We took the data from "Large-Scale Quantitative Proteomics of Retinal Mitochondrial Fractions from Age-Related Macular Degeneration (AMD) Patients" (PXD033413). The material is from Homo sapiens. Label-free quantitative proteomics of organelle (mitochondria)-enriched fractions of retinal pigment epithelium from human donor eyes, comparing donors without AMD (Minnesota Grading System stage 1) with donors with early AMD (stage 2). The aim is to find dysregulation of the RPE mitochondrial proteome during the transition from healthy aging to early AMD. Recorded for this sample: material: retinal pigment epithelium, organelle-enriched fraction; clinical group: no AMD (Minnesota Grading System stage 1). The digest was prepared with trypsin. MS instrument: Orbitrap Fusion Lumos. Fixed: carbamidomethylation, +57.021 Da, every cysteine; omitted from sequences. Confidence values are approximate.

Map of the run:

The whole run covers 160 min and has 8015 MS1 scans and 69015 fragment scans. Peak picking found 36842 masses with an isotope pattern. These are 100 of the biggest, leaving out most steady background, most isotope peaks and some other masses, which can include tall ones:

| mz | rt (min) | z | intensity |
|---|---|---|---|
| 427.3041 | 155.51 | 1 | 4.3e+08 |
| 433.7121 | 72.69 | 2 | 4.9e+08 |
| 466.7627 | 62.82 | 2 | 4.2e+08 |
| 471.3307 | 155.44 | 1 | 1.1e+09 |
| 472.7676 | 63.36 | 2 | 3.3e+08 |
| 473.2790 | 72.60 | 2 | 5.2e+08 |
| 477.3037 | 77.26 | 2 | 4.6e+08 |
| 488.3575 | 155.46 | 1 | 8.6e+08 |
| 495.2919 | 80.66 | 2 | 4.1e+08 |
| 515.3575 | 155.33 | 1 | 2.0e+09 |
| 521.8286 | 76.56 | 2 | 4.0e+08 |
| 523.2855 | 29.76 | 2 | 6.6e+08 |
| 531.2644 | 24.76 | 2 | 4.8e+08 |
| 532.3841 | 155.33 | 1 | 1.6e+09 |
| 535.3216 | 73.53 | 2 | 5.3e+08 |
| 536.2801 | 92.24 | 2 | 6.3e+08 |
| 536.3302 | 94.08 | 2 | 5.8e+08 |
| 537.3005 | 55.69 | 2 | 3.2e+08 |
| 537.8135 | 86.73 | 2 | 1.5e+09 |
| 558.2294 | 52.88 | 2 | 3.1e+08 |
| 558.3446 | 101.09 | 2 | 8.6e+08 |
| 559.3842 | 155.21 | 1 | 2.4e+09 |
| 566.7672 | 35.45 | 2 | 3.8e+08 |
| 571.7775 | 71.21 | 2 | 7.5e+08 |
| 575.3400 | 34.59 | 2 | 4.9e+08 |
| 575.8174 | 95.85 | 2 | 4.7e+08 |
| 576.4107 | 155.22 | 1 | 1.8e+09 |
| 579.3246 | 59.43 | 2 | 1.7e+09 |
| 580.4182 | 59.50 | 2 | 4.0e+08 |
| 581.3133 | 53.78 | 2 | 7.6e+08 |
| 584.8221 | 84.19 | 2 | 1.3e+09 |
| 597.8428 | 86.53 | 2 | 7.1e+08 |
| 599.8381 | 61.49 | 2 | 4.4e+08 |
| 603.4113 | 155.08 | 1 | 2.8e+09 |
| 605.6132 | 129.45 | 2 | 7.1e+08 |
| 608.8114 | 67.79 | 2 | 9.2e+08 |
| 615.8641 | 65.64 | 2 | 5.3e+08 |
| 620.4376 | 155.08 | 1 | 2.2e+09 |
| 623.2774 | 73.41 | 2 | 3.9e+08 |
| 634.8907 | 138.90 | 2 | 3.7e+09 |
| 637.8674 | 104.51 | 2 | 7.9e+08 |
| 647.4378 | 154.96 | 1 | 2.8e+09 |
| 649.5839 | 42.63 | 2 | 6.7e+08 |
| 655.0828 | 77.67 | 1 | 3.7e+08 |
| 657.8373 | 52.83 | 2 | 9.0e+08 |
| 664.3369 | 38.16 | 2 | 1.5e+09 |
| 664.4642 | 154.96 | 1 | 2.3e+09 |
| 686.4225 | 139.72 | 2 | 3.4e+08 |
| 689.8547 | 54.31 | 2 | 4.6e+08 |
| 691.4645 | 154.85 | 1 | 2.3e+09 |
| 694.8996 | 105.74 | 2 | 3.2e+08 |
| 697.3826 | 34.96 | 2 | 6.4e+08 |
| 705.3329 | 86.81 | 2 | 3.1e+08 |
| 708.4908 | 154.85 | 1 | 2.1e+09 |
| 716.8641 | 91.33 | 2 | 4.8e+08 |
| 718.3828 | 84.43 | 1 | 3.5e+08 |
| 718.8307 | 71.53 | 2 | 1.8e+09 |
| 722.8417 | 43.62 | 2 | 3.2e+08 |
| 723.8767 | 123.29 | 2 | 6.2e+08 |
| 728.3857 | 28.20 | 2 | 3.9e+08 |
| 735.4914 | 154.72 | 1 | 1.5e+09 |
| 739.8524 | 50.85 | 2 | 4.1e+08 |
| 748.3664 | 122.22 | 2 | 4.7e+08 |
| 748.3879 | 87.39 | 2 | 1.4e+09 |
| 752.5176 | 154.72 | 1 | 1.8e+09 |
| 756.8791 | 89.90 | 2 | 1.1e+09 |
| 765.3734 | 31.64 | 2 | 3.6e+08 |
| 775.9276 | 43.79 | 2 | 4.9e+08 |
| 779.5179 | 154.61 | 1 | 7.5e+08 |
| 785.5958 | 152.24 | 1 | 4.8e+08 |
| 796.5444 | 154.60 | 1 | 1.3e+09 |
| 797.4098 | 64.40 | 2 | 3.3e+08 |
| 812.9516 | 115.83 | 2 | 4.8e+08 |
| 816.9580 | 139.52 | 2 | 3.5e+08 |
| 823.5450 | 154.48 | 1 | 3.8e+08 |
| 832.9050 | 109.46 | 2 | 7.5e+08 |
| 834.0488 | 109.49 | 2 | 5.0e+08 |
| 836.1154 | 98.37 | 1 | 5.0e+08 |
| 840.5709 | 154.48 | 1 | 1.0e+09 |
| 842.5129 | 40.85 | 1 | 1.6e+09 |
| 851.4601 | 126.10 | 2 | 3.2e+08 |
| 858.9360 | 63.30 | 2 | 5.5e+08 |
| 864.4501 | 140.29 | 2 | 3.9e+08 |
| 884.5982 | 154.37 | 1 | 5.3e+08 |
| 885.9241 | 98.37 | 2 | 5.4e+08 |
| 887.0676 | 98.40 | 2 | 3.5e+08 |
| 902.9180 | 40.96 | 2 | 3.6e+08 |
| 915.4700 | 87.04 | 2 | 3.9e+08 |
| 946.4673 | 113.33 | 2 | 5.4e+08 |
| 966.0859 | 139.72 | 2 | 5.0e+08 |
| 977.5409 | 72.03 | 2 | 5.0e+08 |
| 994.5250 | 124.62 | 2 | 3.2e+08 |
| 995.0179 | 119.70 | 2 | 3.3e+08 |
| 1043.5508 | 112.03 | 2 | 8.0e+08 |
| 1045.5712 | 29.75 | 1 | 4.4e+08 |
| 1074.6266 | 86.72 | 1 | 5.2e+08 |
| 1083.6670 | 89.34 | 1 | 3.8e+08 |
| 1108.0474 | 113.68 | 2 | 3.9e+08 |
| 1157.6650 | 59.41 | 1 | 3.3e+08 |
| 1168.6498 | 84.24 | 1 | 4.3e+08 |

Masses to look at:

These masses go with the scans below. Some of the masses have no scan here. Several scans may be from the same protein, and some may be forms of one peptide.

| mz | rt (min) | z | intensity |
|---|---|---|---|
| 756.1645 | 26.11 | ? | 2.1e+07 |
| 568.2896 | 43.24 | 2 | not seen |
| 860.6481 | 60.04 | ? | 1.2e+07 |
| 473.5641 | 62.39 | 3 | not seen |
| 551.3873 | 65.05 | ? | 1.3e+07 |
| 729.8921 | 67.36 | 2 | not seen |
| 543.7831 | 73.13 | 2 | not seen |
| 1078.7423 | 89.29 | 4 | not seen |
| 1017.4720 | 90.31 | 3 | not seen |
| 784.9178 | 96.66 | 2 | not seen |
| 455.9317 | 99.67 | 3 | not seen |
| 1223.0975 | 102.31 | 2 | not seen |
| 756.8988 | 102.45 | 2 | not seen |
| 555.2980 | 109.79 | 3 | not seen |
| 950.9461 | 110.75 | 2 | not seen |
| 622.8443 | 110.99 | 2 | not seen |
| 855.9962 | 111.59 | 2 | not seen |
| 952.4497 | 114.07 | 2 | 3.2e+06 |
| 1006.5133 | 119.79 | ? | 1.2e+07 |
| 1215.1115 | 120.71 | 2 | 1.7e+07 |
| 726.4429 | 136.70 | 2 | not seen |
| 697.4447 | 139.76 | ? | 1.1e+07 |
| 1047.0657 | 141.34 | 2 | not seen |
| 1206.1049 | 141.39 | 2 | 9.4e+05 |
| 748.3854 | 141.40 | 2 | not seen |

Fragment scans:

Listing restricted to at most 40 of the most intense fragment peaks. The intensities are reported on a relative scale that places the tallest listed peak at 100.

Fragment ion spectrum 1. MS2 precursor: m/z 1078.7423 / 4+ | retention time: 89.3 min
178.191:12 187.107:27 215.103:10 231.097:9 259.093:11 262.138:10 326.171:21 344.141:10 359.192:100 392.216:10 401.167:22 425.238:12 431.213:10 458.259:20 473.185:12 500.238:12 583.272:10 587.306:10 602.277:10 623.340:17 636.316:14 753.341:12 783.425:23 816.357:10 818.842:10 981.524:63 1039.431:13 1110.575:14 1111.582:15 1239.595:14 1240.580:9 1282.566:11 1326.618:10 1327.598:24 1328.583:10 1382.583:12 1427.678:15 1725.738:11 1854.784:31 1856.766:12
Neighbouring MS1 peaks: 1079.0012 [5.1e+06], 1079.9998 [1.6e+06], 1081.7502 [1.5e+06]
Candidate sequences:
#1 DVEETELSAEHSPETAEPSTDVTSTELTSEEPTPVEVPDK	good, 90%
Source protein: Microfibrillar-associated protein 3-like (MFAP3L, O75121)
Annotation: 359.192 -> y3+; 981.524 -> y9+; 1854.784 -> b17+; 187.107 -> a2+; 783.425 -> y7+; 401.167 -> internal PSTD; 326.171 -> internal PVE; 458.259 -> y4+; 623.340 -> internal PTPVEV; 1427.678 -> y13+; 1111.582 -> y10+ isotope; 1110.575 -> y10+; 1239.595 -> y11+; 425.238 -> internal PVEV; 473.185 -> b4+; 259.093 -> internal EE; 1725.738 -> b16+; 392.216 -> y7++; 587.306 -> y5+; 431.213 -> internal TELS; 1326.618 -> y12+; 344.141 -> b3+; 215.103 -> b2+; 818.842 -> b15-H2O++; 816.357 -> b7+; 262.138 -> y2+; 231.097 -> internal ET

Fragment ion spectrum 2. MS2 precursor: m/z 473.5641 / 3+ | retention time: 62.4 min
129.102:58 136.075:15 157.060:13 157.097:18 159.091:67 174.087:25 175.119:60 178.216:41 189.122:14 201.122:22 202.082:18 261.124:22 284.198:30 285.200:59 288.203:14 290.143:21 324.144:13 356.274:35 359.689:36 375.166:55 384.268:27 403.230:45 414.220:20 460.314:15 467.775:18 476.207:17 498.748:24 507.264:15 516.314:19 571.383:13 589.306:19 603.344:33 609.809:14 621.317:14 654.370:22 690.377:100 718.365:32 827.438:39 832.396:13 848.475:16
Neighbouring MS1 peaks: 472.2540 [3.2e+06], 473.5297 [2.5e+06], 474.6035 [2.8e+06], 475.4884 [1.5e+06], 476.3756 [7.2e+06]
Candidate sequences:
#1 NSGFWHSSLIDR	firm, 99%
Source protein: Torsin-1A (TOR1A, O14656)
Annotation: 690.377 -> y6+; 159.091 -> imm W; 175.119 -> y1+; 403.230 -> y3+; 827.438 -> y7+; 603.344 -> y5+; 174.087 -> a2+; 498.748 -> y8-NH3++; 201.122 -> internal SL; 290.143 -> y2+; 414.220 -> y7++; 516.314 -> y4+; 202.082 -> b2+; 507.264 -> y8++; 324.144 -> internal WH

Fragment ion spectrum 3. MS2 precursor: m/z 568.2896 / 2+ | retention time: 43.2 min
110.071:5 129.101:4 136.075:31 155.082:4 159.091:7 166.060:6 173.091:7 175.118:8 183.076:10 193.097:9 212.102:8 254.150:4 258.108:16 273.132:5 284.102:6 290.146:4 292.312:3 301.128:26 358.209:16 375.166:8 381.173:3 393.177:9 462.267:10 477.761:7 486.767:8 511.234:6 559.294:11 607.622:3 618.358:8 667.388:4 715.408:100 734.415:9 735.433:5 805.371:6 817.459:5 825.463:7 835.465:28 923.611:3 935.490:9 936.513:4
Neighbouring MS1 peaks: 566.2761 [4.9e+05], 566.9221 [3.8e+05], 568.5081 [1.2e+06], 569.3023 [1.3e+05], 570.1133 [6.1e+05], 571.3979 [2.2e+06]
Candidate sequences:
#1 EAGYPGVLSSR	firm, 99%
Source protein: Retinaldehyde-binding protein 1 (RLBP1, P12271)
Annotation: 715.408 -> y7+; 136.075 -> imm Y; 258.108 -> b3+; 358.209 -> y7++; 559.294 -> p-H2O++; 183.076 -> b2-H2O+; 462.267 -> y4+; 935.490 -> y9+; 618.358 -> y6+; 175.118 -> y1+; 375.166 -> internal GYPG; 173.091 -> a2+; 254.150 -> internal PGV; 155.082 -> internal PG

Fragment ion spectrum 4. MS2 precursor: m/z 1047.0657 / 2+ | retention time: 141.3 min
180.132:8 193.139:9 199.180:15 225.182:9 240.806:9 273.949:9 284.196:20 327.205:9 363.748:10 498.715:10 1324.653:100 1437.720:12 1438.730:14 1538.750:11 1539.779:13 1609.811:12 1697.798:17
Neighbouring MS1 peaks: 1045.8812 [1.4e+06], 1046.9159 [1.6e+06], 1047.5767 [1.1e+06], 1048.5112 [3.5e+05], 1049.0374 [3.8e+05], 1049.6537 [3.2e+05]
Candidate sequences:
#1 LIGLSATLPNYEDVATFLR	tentative, 60%
Source protein: U5 small nuclear ribonucleoprotein 200 kDa helicase (SNRNP200, O75643), if the peptide is right
Annotation: 1324.653 -> y11+; 284.196 -> b3+; 199.180 -> a2+; 1438.730 -> y12+ isotope; 1539.779 -> b15-H2O+; 1437.720 -> y12+; 1609.811 -> y14+

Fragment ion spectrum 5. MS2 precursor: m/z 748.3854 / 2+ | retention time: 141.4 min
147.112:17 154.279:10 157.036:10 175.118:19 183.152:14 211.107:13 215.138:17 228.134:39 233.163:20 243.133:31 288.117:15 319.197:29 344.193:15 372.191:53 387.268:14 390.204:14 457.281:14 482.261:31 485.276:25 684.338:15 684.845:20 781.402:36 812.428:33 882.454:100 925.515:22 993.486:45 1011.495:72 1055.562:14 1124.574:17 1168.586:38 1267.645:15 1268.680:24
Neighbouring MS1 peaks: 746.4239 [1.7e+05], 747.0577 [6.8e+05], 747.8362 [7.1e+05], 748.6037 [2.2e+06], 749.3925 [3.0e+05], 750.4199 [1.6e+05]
Candidate sequences:
#1 [Gln->pyro-Glu]-QLFLETADLYATK	firm, 99%
Source protein: Golgi pH regulator A (GPR89A, B7ZAQ6)
Annotation: 882.454 -> y8+; 1011.495 -> y9+; 372.191 -> b3+; 993.486 -> y9-H2O+; 781.402 -> y7+; 482.261 -> y4+; 243.133 -> internal LE; 319.197 -> y3+; 485.276 -> b4+; 147.112 -> y1+; 215.138 -> internal LE-CO; 1124.574 -> y10+; 344.193 -> a3+; 288.117 -> internal TAD; 457.281 -> a4+; 390.204 -> internal FLE

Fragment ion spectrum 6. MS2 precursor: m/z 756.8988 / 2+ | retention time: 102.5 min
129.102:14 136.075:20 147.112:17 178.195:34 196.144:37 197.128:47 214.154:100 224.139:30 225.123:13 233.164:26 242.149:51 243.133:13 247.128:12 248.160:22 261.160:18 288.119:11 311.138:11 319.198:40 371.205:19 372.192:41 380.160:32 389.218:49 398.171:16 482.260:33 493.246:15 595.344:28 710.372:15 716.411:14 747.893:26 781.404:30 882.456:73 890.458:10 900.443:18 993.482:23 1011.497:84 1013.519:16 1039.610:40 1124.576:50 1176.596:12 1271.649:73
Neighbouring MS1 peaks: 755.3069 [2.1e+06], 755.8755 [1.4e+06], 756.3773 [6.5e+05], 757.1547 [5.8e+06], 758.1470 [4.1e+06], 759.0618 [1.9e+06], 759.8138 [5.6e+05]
Relative to scan 5, the neutral mass is about 17.03 Da heavier. Shared peaks include that scan's y1+, y3+, y4+, y7+, y8+, y9+ and y10+. Moved by the same mass: that scan's b3+ to 389.218.
Candidate sequences:
#1 QLFLETADLYATK	firm, 99%
Source protein: Golgi pH regulator A (GPR89A, B7ZAQ6)
Annotation: 214.154 -> a2+; 1011.497 -> y9+; 1271.649 -> y11+; 882.456 -> y8+; 242.149 -> b2+; 1124.576 -> y10+; 389.218 -> b3+; 372.192 -> b3-NH3+; 319.198 -> y3+; 482.260 -> y4+; 224.139 -> b2-H2O+; 781.404 -> y7+; 595.344 -> y5+; 747.893 -> p-H2O++; 233.164 -> internal LF-CO; 993.482 -> y9-H2O+; 248.160 -> y2+; 136.075 -> imm Y; 371.205 -> b3-H2O+; 261.160 -> internal LF; 900.443 -> b8-H2O+; 147.112 -> y1+; 1013.519 -> b9-H2O+; 710.372 -> y6+; 129.102 -> y1-H2O+; 243.133 -> internal LE; 225.123 -> b2-NH3+; 1176.596 -> b10-H2O+; 288.119 -> internal TAD

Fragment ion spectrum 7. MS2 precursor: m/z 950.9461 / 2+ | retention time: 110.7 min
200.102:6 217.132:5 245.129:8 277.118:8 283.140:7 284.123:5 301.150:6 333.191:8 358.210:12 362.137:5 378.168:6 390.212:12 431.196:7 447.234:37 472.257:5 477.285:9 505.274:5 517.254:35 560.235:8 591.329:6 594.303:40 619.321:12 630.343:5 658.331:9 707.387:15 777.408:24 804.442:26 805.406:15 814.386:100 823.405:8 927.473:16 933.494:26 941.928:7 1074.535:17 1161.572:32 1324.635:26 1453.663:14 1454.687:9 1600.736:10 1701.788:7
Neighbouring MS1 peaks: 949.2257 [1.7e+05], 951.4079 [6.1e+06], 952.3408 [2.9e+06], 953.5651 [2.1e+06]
Candidate sequences:
#1 QATFEYSFIPAEPMGGR	firm, 99%
Source protein: Translocon-associated protein subunit alpha (SSR1, P43307)
Annotation: 814.386 -> y8+; 517.254 -> y5+; 1161.572 -> y11+; 1324.635 -> y12+; 1074.535 -> y10+; 927.473 -> y9+; 1453.663 -> y13+; 358.210 -> internal FIP; 1600.736 -> y14+; 277.118 -> internal FE; 560.235 -> b5-NH3+; 941.928 -> p-H2O++; 431.196 -> b4-NH3+; 1701.788 -> y15+; 283.140 -> b3-H2O+; 200.102 -> b2+; 301.150 -> b3+; 378.168 -> internal TFE; 284.123 -> b3-NH3+

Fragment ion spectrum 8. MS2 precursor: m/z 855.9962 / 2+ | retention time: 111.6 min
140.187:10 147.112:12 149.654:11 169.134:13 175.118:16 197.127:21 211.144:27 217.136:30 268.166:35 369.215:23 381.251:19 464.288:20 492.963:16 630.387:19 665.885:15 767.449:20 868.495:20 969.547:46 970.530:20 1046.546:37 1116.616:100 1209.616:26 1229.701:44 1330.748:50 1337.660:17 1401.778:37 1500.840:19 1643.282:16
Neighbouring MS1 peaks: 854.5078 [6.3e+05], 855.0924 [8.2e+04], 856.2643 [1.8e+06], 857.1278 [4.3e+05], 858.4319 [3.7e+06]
Candidate sequences:
#1 LPVATIFTTHATLLGR	firm, 99%
Source protein: Glycogen [starch] synthase, muscle (GYS1, P13807)
Annotation: 1116.616 -> y10+; 1330.748 -> y12+; 969.547 -> y9+; 1229.701 -> y11+; 1401.778 -> y13+; 268.166 -> internal PVA; 211.144 -> b2+; 369.215 -> internal PVAT; 197.127 -> internal PV; 868.495 -> y8+; 464.288 -> b5-H2O+; 767.449 -> y7+; 381.251 -> b4+; 1500.840 -> y14+; 630.387 -> y6+; 175.118 -> y1+; 665.885 -> y12++; 169.134 -> internal PV-CO

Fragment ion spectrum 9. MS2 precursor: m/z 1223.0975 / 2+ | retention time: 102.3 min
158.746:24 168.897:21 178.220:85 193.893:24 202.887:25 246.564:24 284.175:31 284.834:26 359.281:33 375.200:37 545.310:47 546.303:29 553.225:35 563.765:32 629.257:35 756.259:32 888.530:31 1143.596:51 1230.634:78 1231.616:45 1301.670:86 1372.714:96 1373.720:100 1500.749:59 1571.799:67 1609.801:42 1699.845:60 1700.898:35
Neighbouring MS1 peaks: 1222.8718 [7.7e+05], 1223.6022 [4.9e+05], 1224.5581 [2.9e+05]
Candidate sequences:
#1 ELQEM[Oxidation]VQAQAASGEELAVAVAER	good, 90%
Source protein: Retinaldehyde-binding protein 1 (RLBP1, P12271)
Annotation: 1373.720 -> y14+ isotope; 1372.714 -> y14+; 1301.670 -> y13+; 1230.634 -> y12+; 1571.799 -> y16+; 1699.845 -> y17+; 1500.749 -> y15+; 1143.596 -> y11+; 545.310 -> y5+; 375.200 -> y3+; 629.257 -> b5-H2O+

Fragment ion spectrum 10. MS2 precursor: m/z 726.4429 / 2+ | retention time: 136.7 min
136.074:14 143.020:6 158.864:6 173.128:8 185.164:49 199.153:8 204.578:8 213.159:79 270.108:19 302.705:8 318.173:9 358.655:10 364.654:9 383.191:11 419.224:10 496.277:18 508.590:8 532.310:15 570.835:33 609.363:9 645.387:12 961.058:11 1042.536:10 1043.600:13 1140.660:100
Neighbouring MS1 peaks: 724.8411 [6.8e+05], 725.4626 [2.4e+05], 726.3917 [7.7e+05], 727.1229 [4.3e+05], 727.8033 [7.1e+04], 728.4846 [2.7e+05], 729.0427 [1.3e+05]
Candidate sequences:
#1 VLVPGDLLILTGNK	firm, 99%
Source protein: Probable cation-transporting ATPase 13A4 (ATP13A4, Q4VNC1)
Annotation: 1140.660 -> y11+; 213.159 -> b2+; 185.164 -> a2+; 570.835 -> y11++; 270.108 -> internal PGD; 496.277 -> internal PGDLL; 532.310 -> y5+; 1043.600 -> y10+; 645.387 -> y6+; 383.191 -> internal PGDL; 419.224 -> y4+; 318.173 -> y3+; 609.363 -> internal PGDLLI

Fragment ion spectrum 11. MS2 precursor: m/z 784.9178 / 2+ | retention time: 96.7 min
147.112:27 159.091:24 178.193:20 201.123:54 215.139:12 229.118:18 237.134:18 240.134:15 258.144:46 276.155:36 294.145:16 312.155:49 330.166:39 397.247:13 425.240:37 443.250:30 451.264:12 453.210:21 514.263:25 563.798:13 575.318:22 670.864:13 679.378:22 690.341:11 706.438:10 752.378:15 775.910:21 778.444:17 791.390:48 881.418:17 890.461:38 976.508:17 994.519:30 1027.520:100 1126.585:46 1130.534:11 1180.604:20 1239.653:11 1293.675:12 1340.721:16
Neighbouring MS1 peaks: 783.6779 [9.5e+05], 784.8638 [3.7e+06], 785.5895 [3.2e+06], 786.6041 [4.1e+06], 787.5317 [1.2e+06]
Candidate sequences:
#1 EVTLVHVTDWIEK	firm, 99%
Source protein: Testis-expressed protein 2 (TEX2, Q8IWB9)
Annotation: 1027.520 -> y8+; 201.123 -> a2+; 312.155 -> b3-H2O+; 791.390 -> y6+; 1126.585 -> y9+; 258.144 -> y2-H2O+; 330.166 -> b3+; 890.461 -> y7+; 425.240 -> b4-H2O+; 276.155 -> y2+; 443.250 -> b4+; 994.519 -> b9+; 147.112 -> y1+; 514.263 -> y8++; 159.091 -> imm W; 679.378 -> b6+; 575.318 -> y4+; 453.210 -> internal HVTD; 775.910 -> p-H2O++; 1180.604 -> b10+; 229.118 -> b2+; 237.134 -> internal VH; 778.444 -> b7+; 976.508 -> b9-H2O+; 1340.721 -> y11+; 563.798 -> y9++; 670.864 -> y11++; 1293.675 -> b11+; 215.139 -> internal TL; 451.264 -> internal TLVH; 690.341 -> y5+

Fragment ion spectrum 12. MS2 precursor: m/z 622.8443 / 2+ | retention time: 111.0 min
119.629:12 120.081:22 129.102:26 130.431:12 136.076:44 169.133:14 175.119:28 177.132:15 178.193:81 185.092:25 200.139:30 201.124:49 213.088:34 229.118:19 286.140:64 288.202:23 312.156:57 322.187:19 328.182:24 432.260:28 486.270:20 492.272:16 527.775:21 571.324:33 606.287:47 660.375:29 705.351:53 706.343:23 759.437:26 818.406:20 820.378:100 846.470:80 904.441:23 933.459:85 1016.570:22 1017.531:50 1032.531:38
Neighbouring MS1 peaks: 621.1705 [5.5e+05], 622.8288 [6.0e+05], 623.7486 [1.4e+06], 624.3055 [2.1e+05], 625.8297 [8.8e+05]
Candidate sequences:
#1 DLGLSVLDVSAR	firm, 99%
Source protein: Protocadherin gamma-B7 (PCDHGB7, Q9Y5F8) (or a close relative)
Annotation: 846.470 -> y8+; 286.140 -> b3+; 201.124 -> a2+; 660.375 -> y6+; 432.260 -> y4+; 175.119 -> y1+; 759.437 -> y7+; 1016.570 -> y10+; 229.118 -> b2+

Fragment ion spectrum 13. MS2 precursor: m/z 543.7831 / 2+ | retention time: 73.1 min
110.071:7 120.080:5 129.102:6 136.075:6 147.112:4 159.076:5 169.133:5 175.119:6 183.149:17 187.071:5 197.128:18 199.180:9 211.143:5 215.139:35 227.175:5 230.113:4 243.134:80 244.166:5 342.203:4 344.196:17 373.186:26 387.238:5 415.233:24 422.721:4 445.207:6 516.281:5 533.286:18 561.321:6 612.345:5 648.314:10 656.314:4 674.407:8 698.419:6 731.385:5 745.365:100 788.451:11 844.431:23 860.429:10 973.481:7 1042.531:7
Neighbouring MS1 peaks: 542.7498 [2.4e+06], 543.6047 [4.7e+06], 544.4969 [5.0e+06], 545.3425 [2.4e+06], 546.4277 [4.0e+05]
Candidate sequences:
#1 LEVPDMNIR	firm, 99%
Source protein: Neuroblast differentiation-associated protein AHNAK (AHNAK, Q09666)
Annotation: 745.365 -> y6+; 243.134 -> b2+; 215.139 -> a2+; 373.186 -> y6++; 844.431 -> y7+; 533.286 -> y4+; 197.128 -> internal VP; 648.314 -> y5+; 973.481 -> y8+; 175.119 -> y1+; 169.133 -> internal VP-CO; 422.721 -> y7++; 342.203 -> b3+

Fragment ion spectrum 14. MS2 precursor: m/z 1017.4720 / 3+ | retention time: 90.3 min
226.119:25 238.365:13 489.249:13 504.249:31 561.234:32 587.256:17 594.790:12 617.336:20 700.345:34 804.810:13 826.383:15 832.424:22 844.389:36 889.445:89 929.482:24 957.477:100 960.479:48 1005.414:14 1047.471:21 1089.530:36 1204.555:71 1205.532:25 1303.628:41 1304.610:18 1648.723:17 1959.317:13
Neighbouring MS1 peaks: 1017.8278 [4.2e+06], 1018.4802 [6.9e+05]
Candidate sequences:
#1 SGAHSFISGLPQGYDTEVDEAGSQLSGGQR	good, 90%
Source protein: Antigen peptide transporter 1 (TAP1, Q03518)
Annotation: 957.477 -> b10+; 889.445 -> y9+; 1204.555 -> y12+; 960.479 -> y10+; 1303.628 -> y13+; 1089.530 -> y11+; 844.389 -> b9+; 700.345 -> b7+; 504.249 -> y5+; 226.119 -> internal PQ; 929.482 -> a10+; 832.424 -> y8+; 1047.471 -> y20++; 617.336 -> y6+; 1648.723 -> y16+; 587.256 -> b6+; 826.383 -> b9-H2O+

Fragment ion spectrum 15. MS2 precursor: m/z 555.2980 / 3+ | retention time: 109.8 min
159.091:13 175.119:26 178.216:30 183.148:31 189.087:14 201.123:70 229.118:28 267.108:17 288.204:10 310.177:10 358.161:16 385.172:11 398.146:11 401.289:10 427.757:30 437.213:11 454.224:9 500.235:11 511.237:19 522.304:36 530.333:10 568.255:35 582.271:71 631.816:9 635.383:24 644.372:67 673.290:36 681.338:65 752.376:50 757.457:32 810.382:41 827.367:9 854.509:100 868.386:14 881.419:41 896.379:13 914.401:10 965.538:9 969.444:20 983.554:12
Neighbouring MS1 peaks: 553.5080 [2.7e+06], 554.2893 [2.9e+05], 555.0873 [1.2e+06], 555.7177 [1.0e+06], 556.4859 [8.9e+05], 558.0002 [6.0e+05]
Candidate sequences:
#1 HEMLAVEPINELLR	firm, 99%
Source protein: Transient receptor potential cation channel subfamily V member 4 (TRPV4, Q9HBA0)
Annotation: 854.509 -> y7+; 582.271 -> b5+; 201.123 -> internal VE-CO; 644.372 -> y5+; 681.338 -> b6+; 810.382 -> b7+; 757.457 -> y6+; 427.757 -> y7++; 229.118 -> internal VE; 175.119 -> y1+; 511.237 -> b4+; 267.108 -> b2+; 983.554 -> y8+; 398.146 -> b3+; 401.289 -> y3+; 530.333 -> y4+; 288.204 -> y2+; 965.538 -> y8-H2O+; 454.224 -> b8++

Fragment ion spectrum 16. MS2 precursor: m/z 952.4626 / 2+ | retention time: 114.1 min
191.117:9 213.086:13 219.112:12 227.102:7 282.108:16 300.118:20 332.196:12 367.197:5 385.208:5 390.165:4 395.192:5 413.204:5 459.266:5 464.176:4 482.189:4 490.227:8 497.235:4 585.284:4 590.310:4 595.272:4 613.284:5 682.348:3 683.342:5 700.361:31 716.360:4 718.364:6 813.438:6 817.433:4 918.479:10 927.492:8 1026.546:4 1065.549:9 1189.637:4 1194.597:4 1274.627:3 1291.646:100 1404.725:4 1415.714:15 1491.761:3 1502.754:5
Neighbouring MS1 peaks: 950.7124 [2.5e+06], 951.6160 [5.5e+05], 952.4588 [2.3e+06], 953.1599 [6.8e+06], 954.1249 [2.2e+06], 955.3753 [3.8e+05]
Candidate sequences:
#1 EAPDSLPEFTVQMGNLR	firm, 99%
Source protein: Plexin-B1 (PLXNB1, O43157)
Annotation: 1291.646 -> y11+; 300.118 -> internal PDS; 282.108 -> internal PDS-H2O; 213.086 -> internal PD; 918.479 -> y8+; 1065.549 -> y9+; 227.102 -> internal PE; 718.364 -> y6+; 613.284 -> b6+; 459.266 -> y4+; 413.204 -> internal PDSL; 585.284 -> a6+; 590.310 -> y5+; 1404.725 -> y12+; 817.433 -> y7+; 1194.597 -> y10+; 595.272 -> b6-H2O+; 482.189 -> b5-H2O+; 1274.627 -> y11-NH3+; 1491.761 -> y13+

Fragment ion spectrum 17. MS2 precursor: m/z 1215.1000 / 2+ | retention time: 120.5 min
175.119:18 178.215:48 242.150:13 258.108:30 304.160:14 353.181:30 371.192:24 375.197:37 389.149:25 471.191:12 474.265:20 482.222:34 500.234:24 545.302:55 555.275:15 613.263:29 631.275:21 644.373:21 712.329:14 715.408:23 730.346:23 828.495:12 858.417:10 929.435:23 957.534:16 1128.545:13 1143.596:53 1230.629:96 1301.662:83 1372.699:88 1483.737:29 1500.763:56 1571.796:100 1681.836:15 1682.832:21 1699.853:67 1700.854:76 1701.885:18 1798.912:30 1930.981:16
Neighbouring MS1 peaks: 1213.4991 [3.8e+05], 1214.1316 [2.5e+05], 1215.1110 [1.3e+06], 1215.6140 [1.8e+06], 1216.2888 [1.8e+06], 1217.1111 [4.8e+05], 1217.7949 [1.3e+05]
Against scan 9, this peptide measures about 16.00 Da lighter. Recurring here: scan 9's y5+, y11+, y12+, y13+, y14+, y15+, y16+ and y17+.
Candidate sequences:
#1 ELQEMVQAQAASGEELAVAVAER	firm, 99%
Source protein: Retinaldehyde-binding protein 1 (RLBP1, P12271)
Annotation: 1571.796 -> y16+; 1230.629 -> y12+; 1372.699 -> y14+; 1301.662 -> y13+; 1700.854 -> y17+ isotope; 1699.853 -> y17+; 1500.763 -> y15+; 545.302 -> y5+; 1143.596 -> y11+; 375.197 -> y3+; 482.222 -> b4-H2O+; 1798.912 -> y18+; 353.181 -> b3-H2O+; 258.108 -> internal QE; 613.263 -> b5-H2O+; 1483.737 -> y15-NH3+; 389.149 -> internal QEM; 371.192 -> b3+; 500.234 -> b4+; 730.346 -> b6+; 715.408 -> y7+; 929.435 -> b8+; 631.275 -> b5+; 644.373 -> y6+; 1682.832 -> y17-NH3+; 474.265 -> y4+; 175.119 -> y1+; 957.534 -> y9+; 1681.836 -> y17-H2O+; 304.160 -> y2+; 712.329 -> b6-H2O+; 242.150 -> internal LQ; 1128.545 -> b10+; 828.495 -> y8+

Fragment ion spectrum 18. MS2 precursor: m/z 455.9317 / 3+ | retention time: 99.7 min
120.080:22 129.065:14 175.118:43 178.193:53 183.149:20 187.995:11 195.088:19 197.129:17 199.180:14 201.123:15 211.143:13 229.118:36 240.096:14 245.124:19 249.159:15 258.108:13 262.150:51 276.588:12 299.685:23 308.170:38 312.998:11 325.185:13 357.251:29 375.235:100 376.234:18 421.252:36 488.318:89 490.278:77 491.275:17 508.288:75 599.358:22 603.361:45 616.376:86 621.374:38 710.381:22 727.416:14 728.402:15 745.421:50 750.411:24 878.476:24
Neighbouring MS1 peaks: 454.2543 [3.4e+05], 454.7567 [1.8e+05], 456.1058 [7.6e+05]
Candidate sequences:
#1 HGILSIEQLISR	firm, 99%
Source protein: Golgi pH regulator A (GPR89A, B7ZAQ6)
Annotation: 375.235 -> y3+; 488.318 -> y4+; 616.376 -> y5+; 490.278 -> b5-H2O+; 508.288 -> b5+; 262.150 -> y2+; 745.421 -> y6+; 603.361 -> b6-H2O+; 175.118 -> y1+; 621.374 -> b6+; 308.170 -> b3+; 421.252 -> b4+; 878.476 -> b8+; 750.411 -> b7+; 299.685 -> y5-H2O++; 245.124 -> y2-NH3+; 195.088 -> b2+; 201.123 -> internal LS; 727.416 -> y6-H2O+; 240.096 -> internal EQ-H2O; 258.108 -> internal EQ

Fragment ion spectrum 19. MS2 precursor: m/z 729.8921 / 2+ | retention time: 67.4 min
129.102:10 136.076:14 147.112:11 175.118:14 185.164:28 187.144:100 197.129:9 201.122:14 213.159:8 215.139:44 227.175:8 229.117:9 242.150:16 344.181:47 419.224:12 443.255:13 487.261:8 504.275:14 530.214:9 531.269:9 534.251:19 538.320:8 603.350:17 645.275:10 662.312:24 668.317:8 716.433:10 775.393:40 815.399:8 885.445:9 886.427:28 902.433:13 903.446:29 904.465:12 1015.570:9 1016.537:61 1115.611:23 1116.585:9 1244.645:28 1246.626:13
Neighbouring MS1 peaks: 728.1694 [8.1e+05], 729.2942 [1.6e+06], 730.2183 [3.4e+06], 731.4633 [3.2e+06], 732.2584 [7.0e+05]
Candidate sequences:
#1 TIEVLQLQDQGSK	firm, 99%
Source protein: Large ribosomal subunit protein mL48 (MRPL48, Q96GC5)
Annotation: 187.144 -> a2+; 1016.537 -> y9+; 344.181 -> b3+; 215.139 -> b2+; 775.393 -> y7+; 903.446 -> y8+; 886.427 -> y8-NH3+; 1244.645 -> y11+; 185.164 -> internal VL-CO; 662.312 -> y6+; 1115.611 -> y10+; 534.251 -> y5+; 242.150 -> internal LQ; 201.122 -> internal EV-CO; 419.224 -> y4+; 147.112 -> y1+; 129.102 -> y1-H2O+; 229.117 -> internal EV; 885.445 -> y8-H2O+; 197.129 -> b2-H2O+; 538.320 -> b5-H2O+; 213.159 -> internal VL

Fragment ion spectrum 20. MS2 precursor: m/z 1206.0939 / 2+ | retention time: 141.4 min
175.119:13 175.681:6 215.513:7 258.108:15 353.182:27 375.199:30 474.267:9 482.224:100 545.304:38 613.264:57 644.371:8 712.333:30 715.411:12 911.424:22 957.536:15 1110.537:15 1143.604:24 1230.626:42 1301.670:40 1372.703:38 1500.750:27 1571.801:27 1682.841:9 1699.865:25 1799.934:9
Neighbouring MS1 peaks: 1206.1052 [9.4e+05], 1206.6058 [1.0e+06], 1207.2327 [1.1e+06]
Against scan 17, the neutral mass is about 18.01 Da lighter. Shared peaks include scan 17's y7+, y9+, y11+, y12+, y13+, y14+, y16+ and y17+. Shifted by that mass: scan 17's b3+ to 353.182, b4+ to 482.224, b5+ to 613.264, b6+ to 712.333, b8+ to 911.424.
Candidate sequences:
#1 [Glu->pyro-Glu]-ELQEMVQAQAASGEELAVAVAER	fair, 75%
Source protein: Retinaldehyde-binding protein 1 (RLBP1, P12271), if the peptide is right
Annotation: 482.224 -> b4+; 613.264 -> b5+; 1230.626 -> y12+; 1301.670 -> y13+; 1372.703 -> y14+; 545.304 -> y5+; 375.199 -> y3+; 712.333 -> b6+; 1571.801 -> y16+; 353.182 -> b3+; 1699.865 -> y17+; 1143.604 -> y11+; 911.424 -> b8+; 258.108 -> internal QE; 957.536 -> y9+; 175.119 -> y1+; 715.411 -> y7+; 1682.841 -> y17-NH3+; 474.267 -> y4+; 644.371 -> y6+

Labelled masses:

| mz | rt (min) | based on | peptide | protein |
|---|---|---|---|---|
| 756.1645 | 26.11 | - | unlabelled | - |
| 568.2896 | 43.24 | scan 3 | EAGYPGVLSSR | RLBP1 |
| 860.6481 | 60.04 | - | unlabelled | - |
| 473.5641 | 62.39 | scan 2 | NSGFWHSSLIDR | TOR1A |
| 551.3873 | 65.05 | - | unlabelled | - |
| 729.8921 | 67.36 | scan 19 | TIEVLQLQDQGSK | MRPL48 |
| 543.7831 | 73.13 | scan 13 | LEVPDMNIR | AHNAK |
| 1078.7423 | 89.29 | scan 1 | DVEETELSAEHSPETAEPSTDVTSTELTSEEPTPVEVPDK | MFAP3L |
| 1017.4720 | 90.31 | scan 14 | SGAHSFISGLPQGYDTEVDEAGSQLSGGQR | TAP1 |
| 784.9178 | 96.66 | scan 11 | EVTLVHVTDWIEK | TEX2 |
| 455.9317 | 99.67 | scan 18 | HGILSIEQLISR | GPR89A |
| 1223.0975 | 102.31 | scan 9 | ELQEM[Oxidation]VQAQAASGEELAVAVAER | RLBP1 |
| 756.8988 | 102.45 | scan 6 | QLFLETADLYATK | GPR89A |
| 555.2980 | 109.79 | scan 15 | HEMLAVEPINELLR | TRPV4 |
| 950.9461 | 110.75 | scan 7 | QATFEYSFIPAEPMGGR | SSR1 |
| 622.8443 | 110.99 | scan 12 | DLGLSVLDVSAR | PCDHGB7 (or a close relative) |
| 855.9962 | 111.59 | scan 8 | LPVATIFTTHATLLGR | GYS1 |
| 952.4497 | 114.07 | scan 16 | EAPDSLPEFTVQMGNLR | PLXNB1 |
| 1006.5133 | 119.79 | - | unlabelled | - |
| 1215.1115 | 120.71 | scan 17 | ELQEMVQAQAASGEELAVAVAER | RLBP1 |
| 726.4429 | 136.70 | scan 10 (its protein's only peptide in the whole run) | VLVPGDLLILTGNK | ATP13A4 (rests on one peptide) |
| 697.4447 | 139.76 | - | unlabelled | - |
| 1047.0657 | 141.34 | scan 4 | LIGLSATLPNYEDVATFLR (uncertain) | SNRNP200, if the peptide is right |
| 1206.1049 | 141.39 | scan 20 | [Glu->pyro-Glu]-ELQEMVQAQAASGEELAVAVAER (uncertain) | RLBP1, if the peptide is right |
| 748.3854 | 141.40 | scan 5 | [Gln->pyro-Glu]-QLFLETADLYATK | GPR89A |

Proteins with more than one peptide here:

- Scans 3, 9 and 17: 2 peptides of Retinaldehyde-binding protein 1 (RLBP1, P12271). These scans cover residues 65-87 and 141-151 of its 317 residues. Scan 20 may belong here too.
- Scans 5, 6 and 18: 2 peptides of Golgi pH regulator A (GPR89A, B7ZAQ6). These scans cover residues 138-149 and 260-272 of its 455 residues.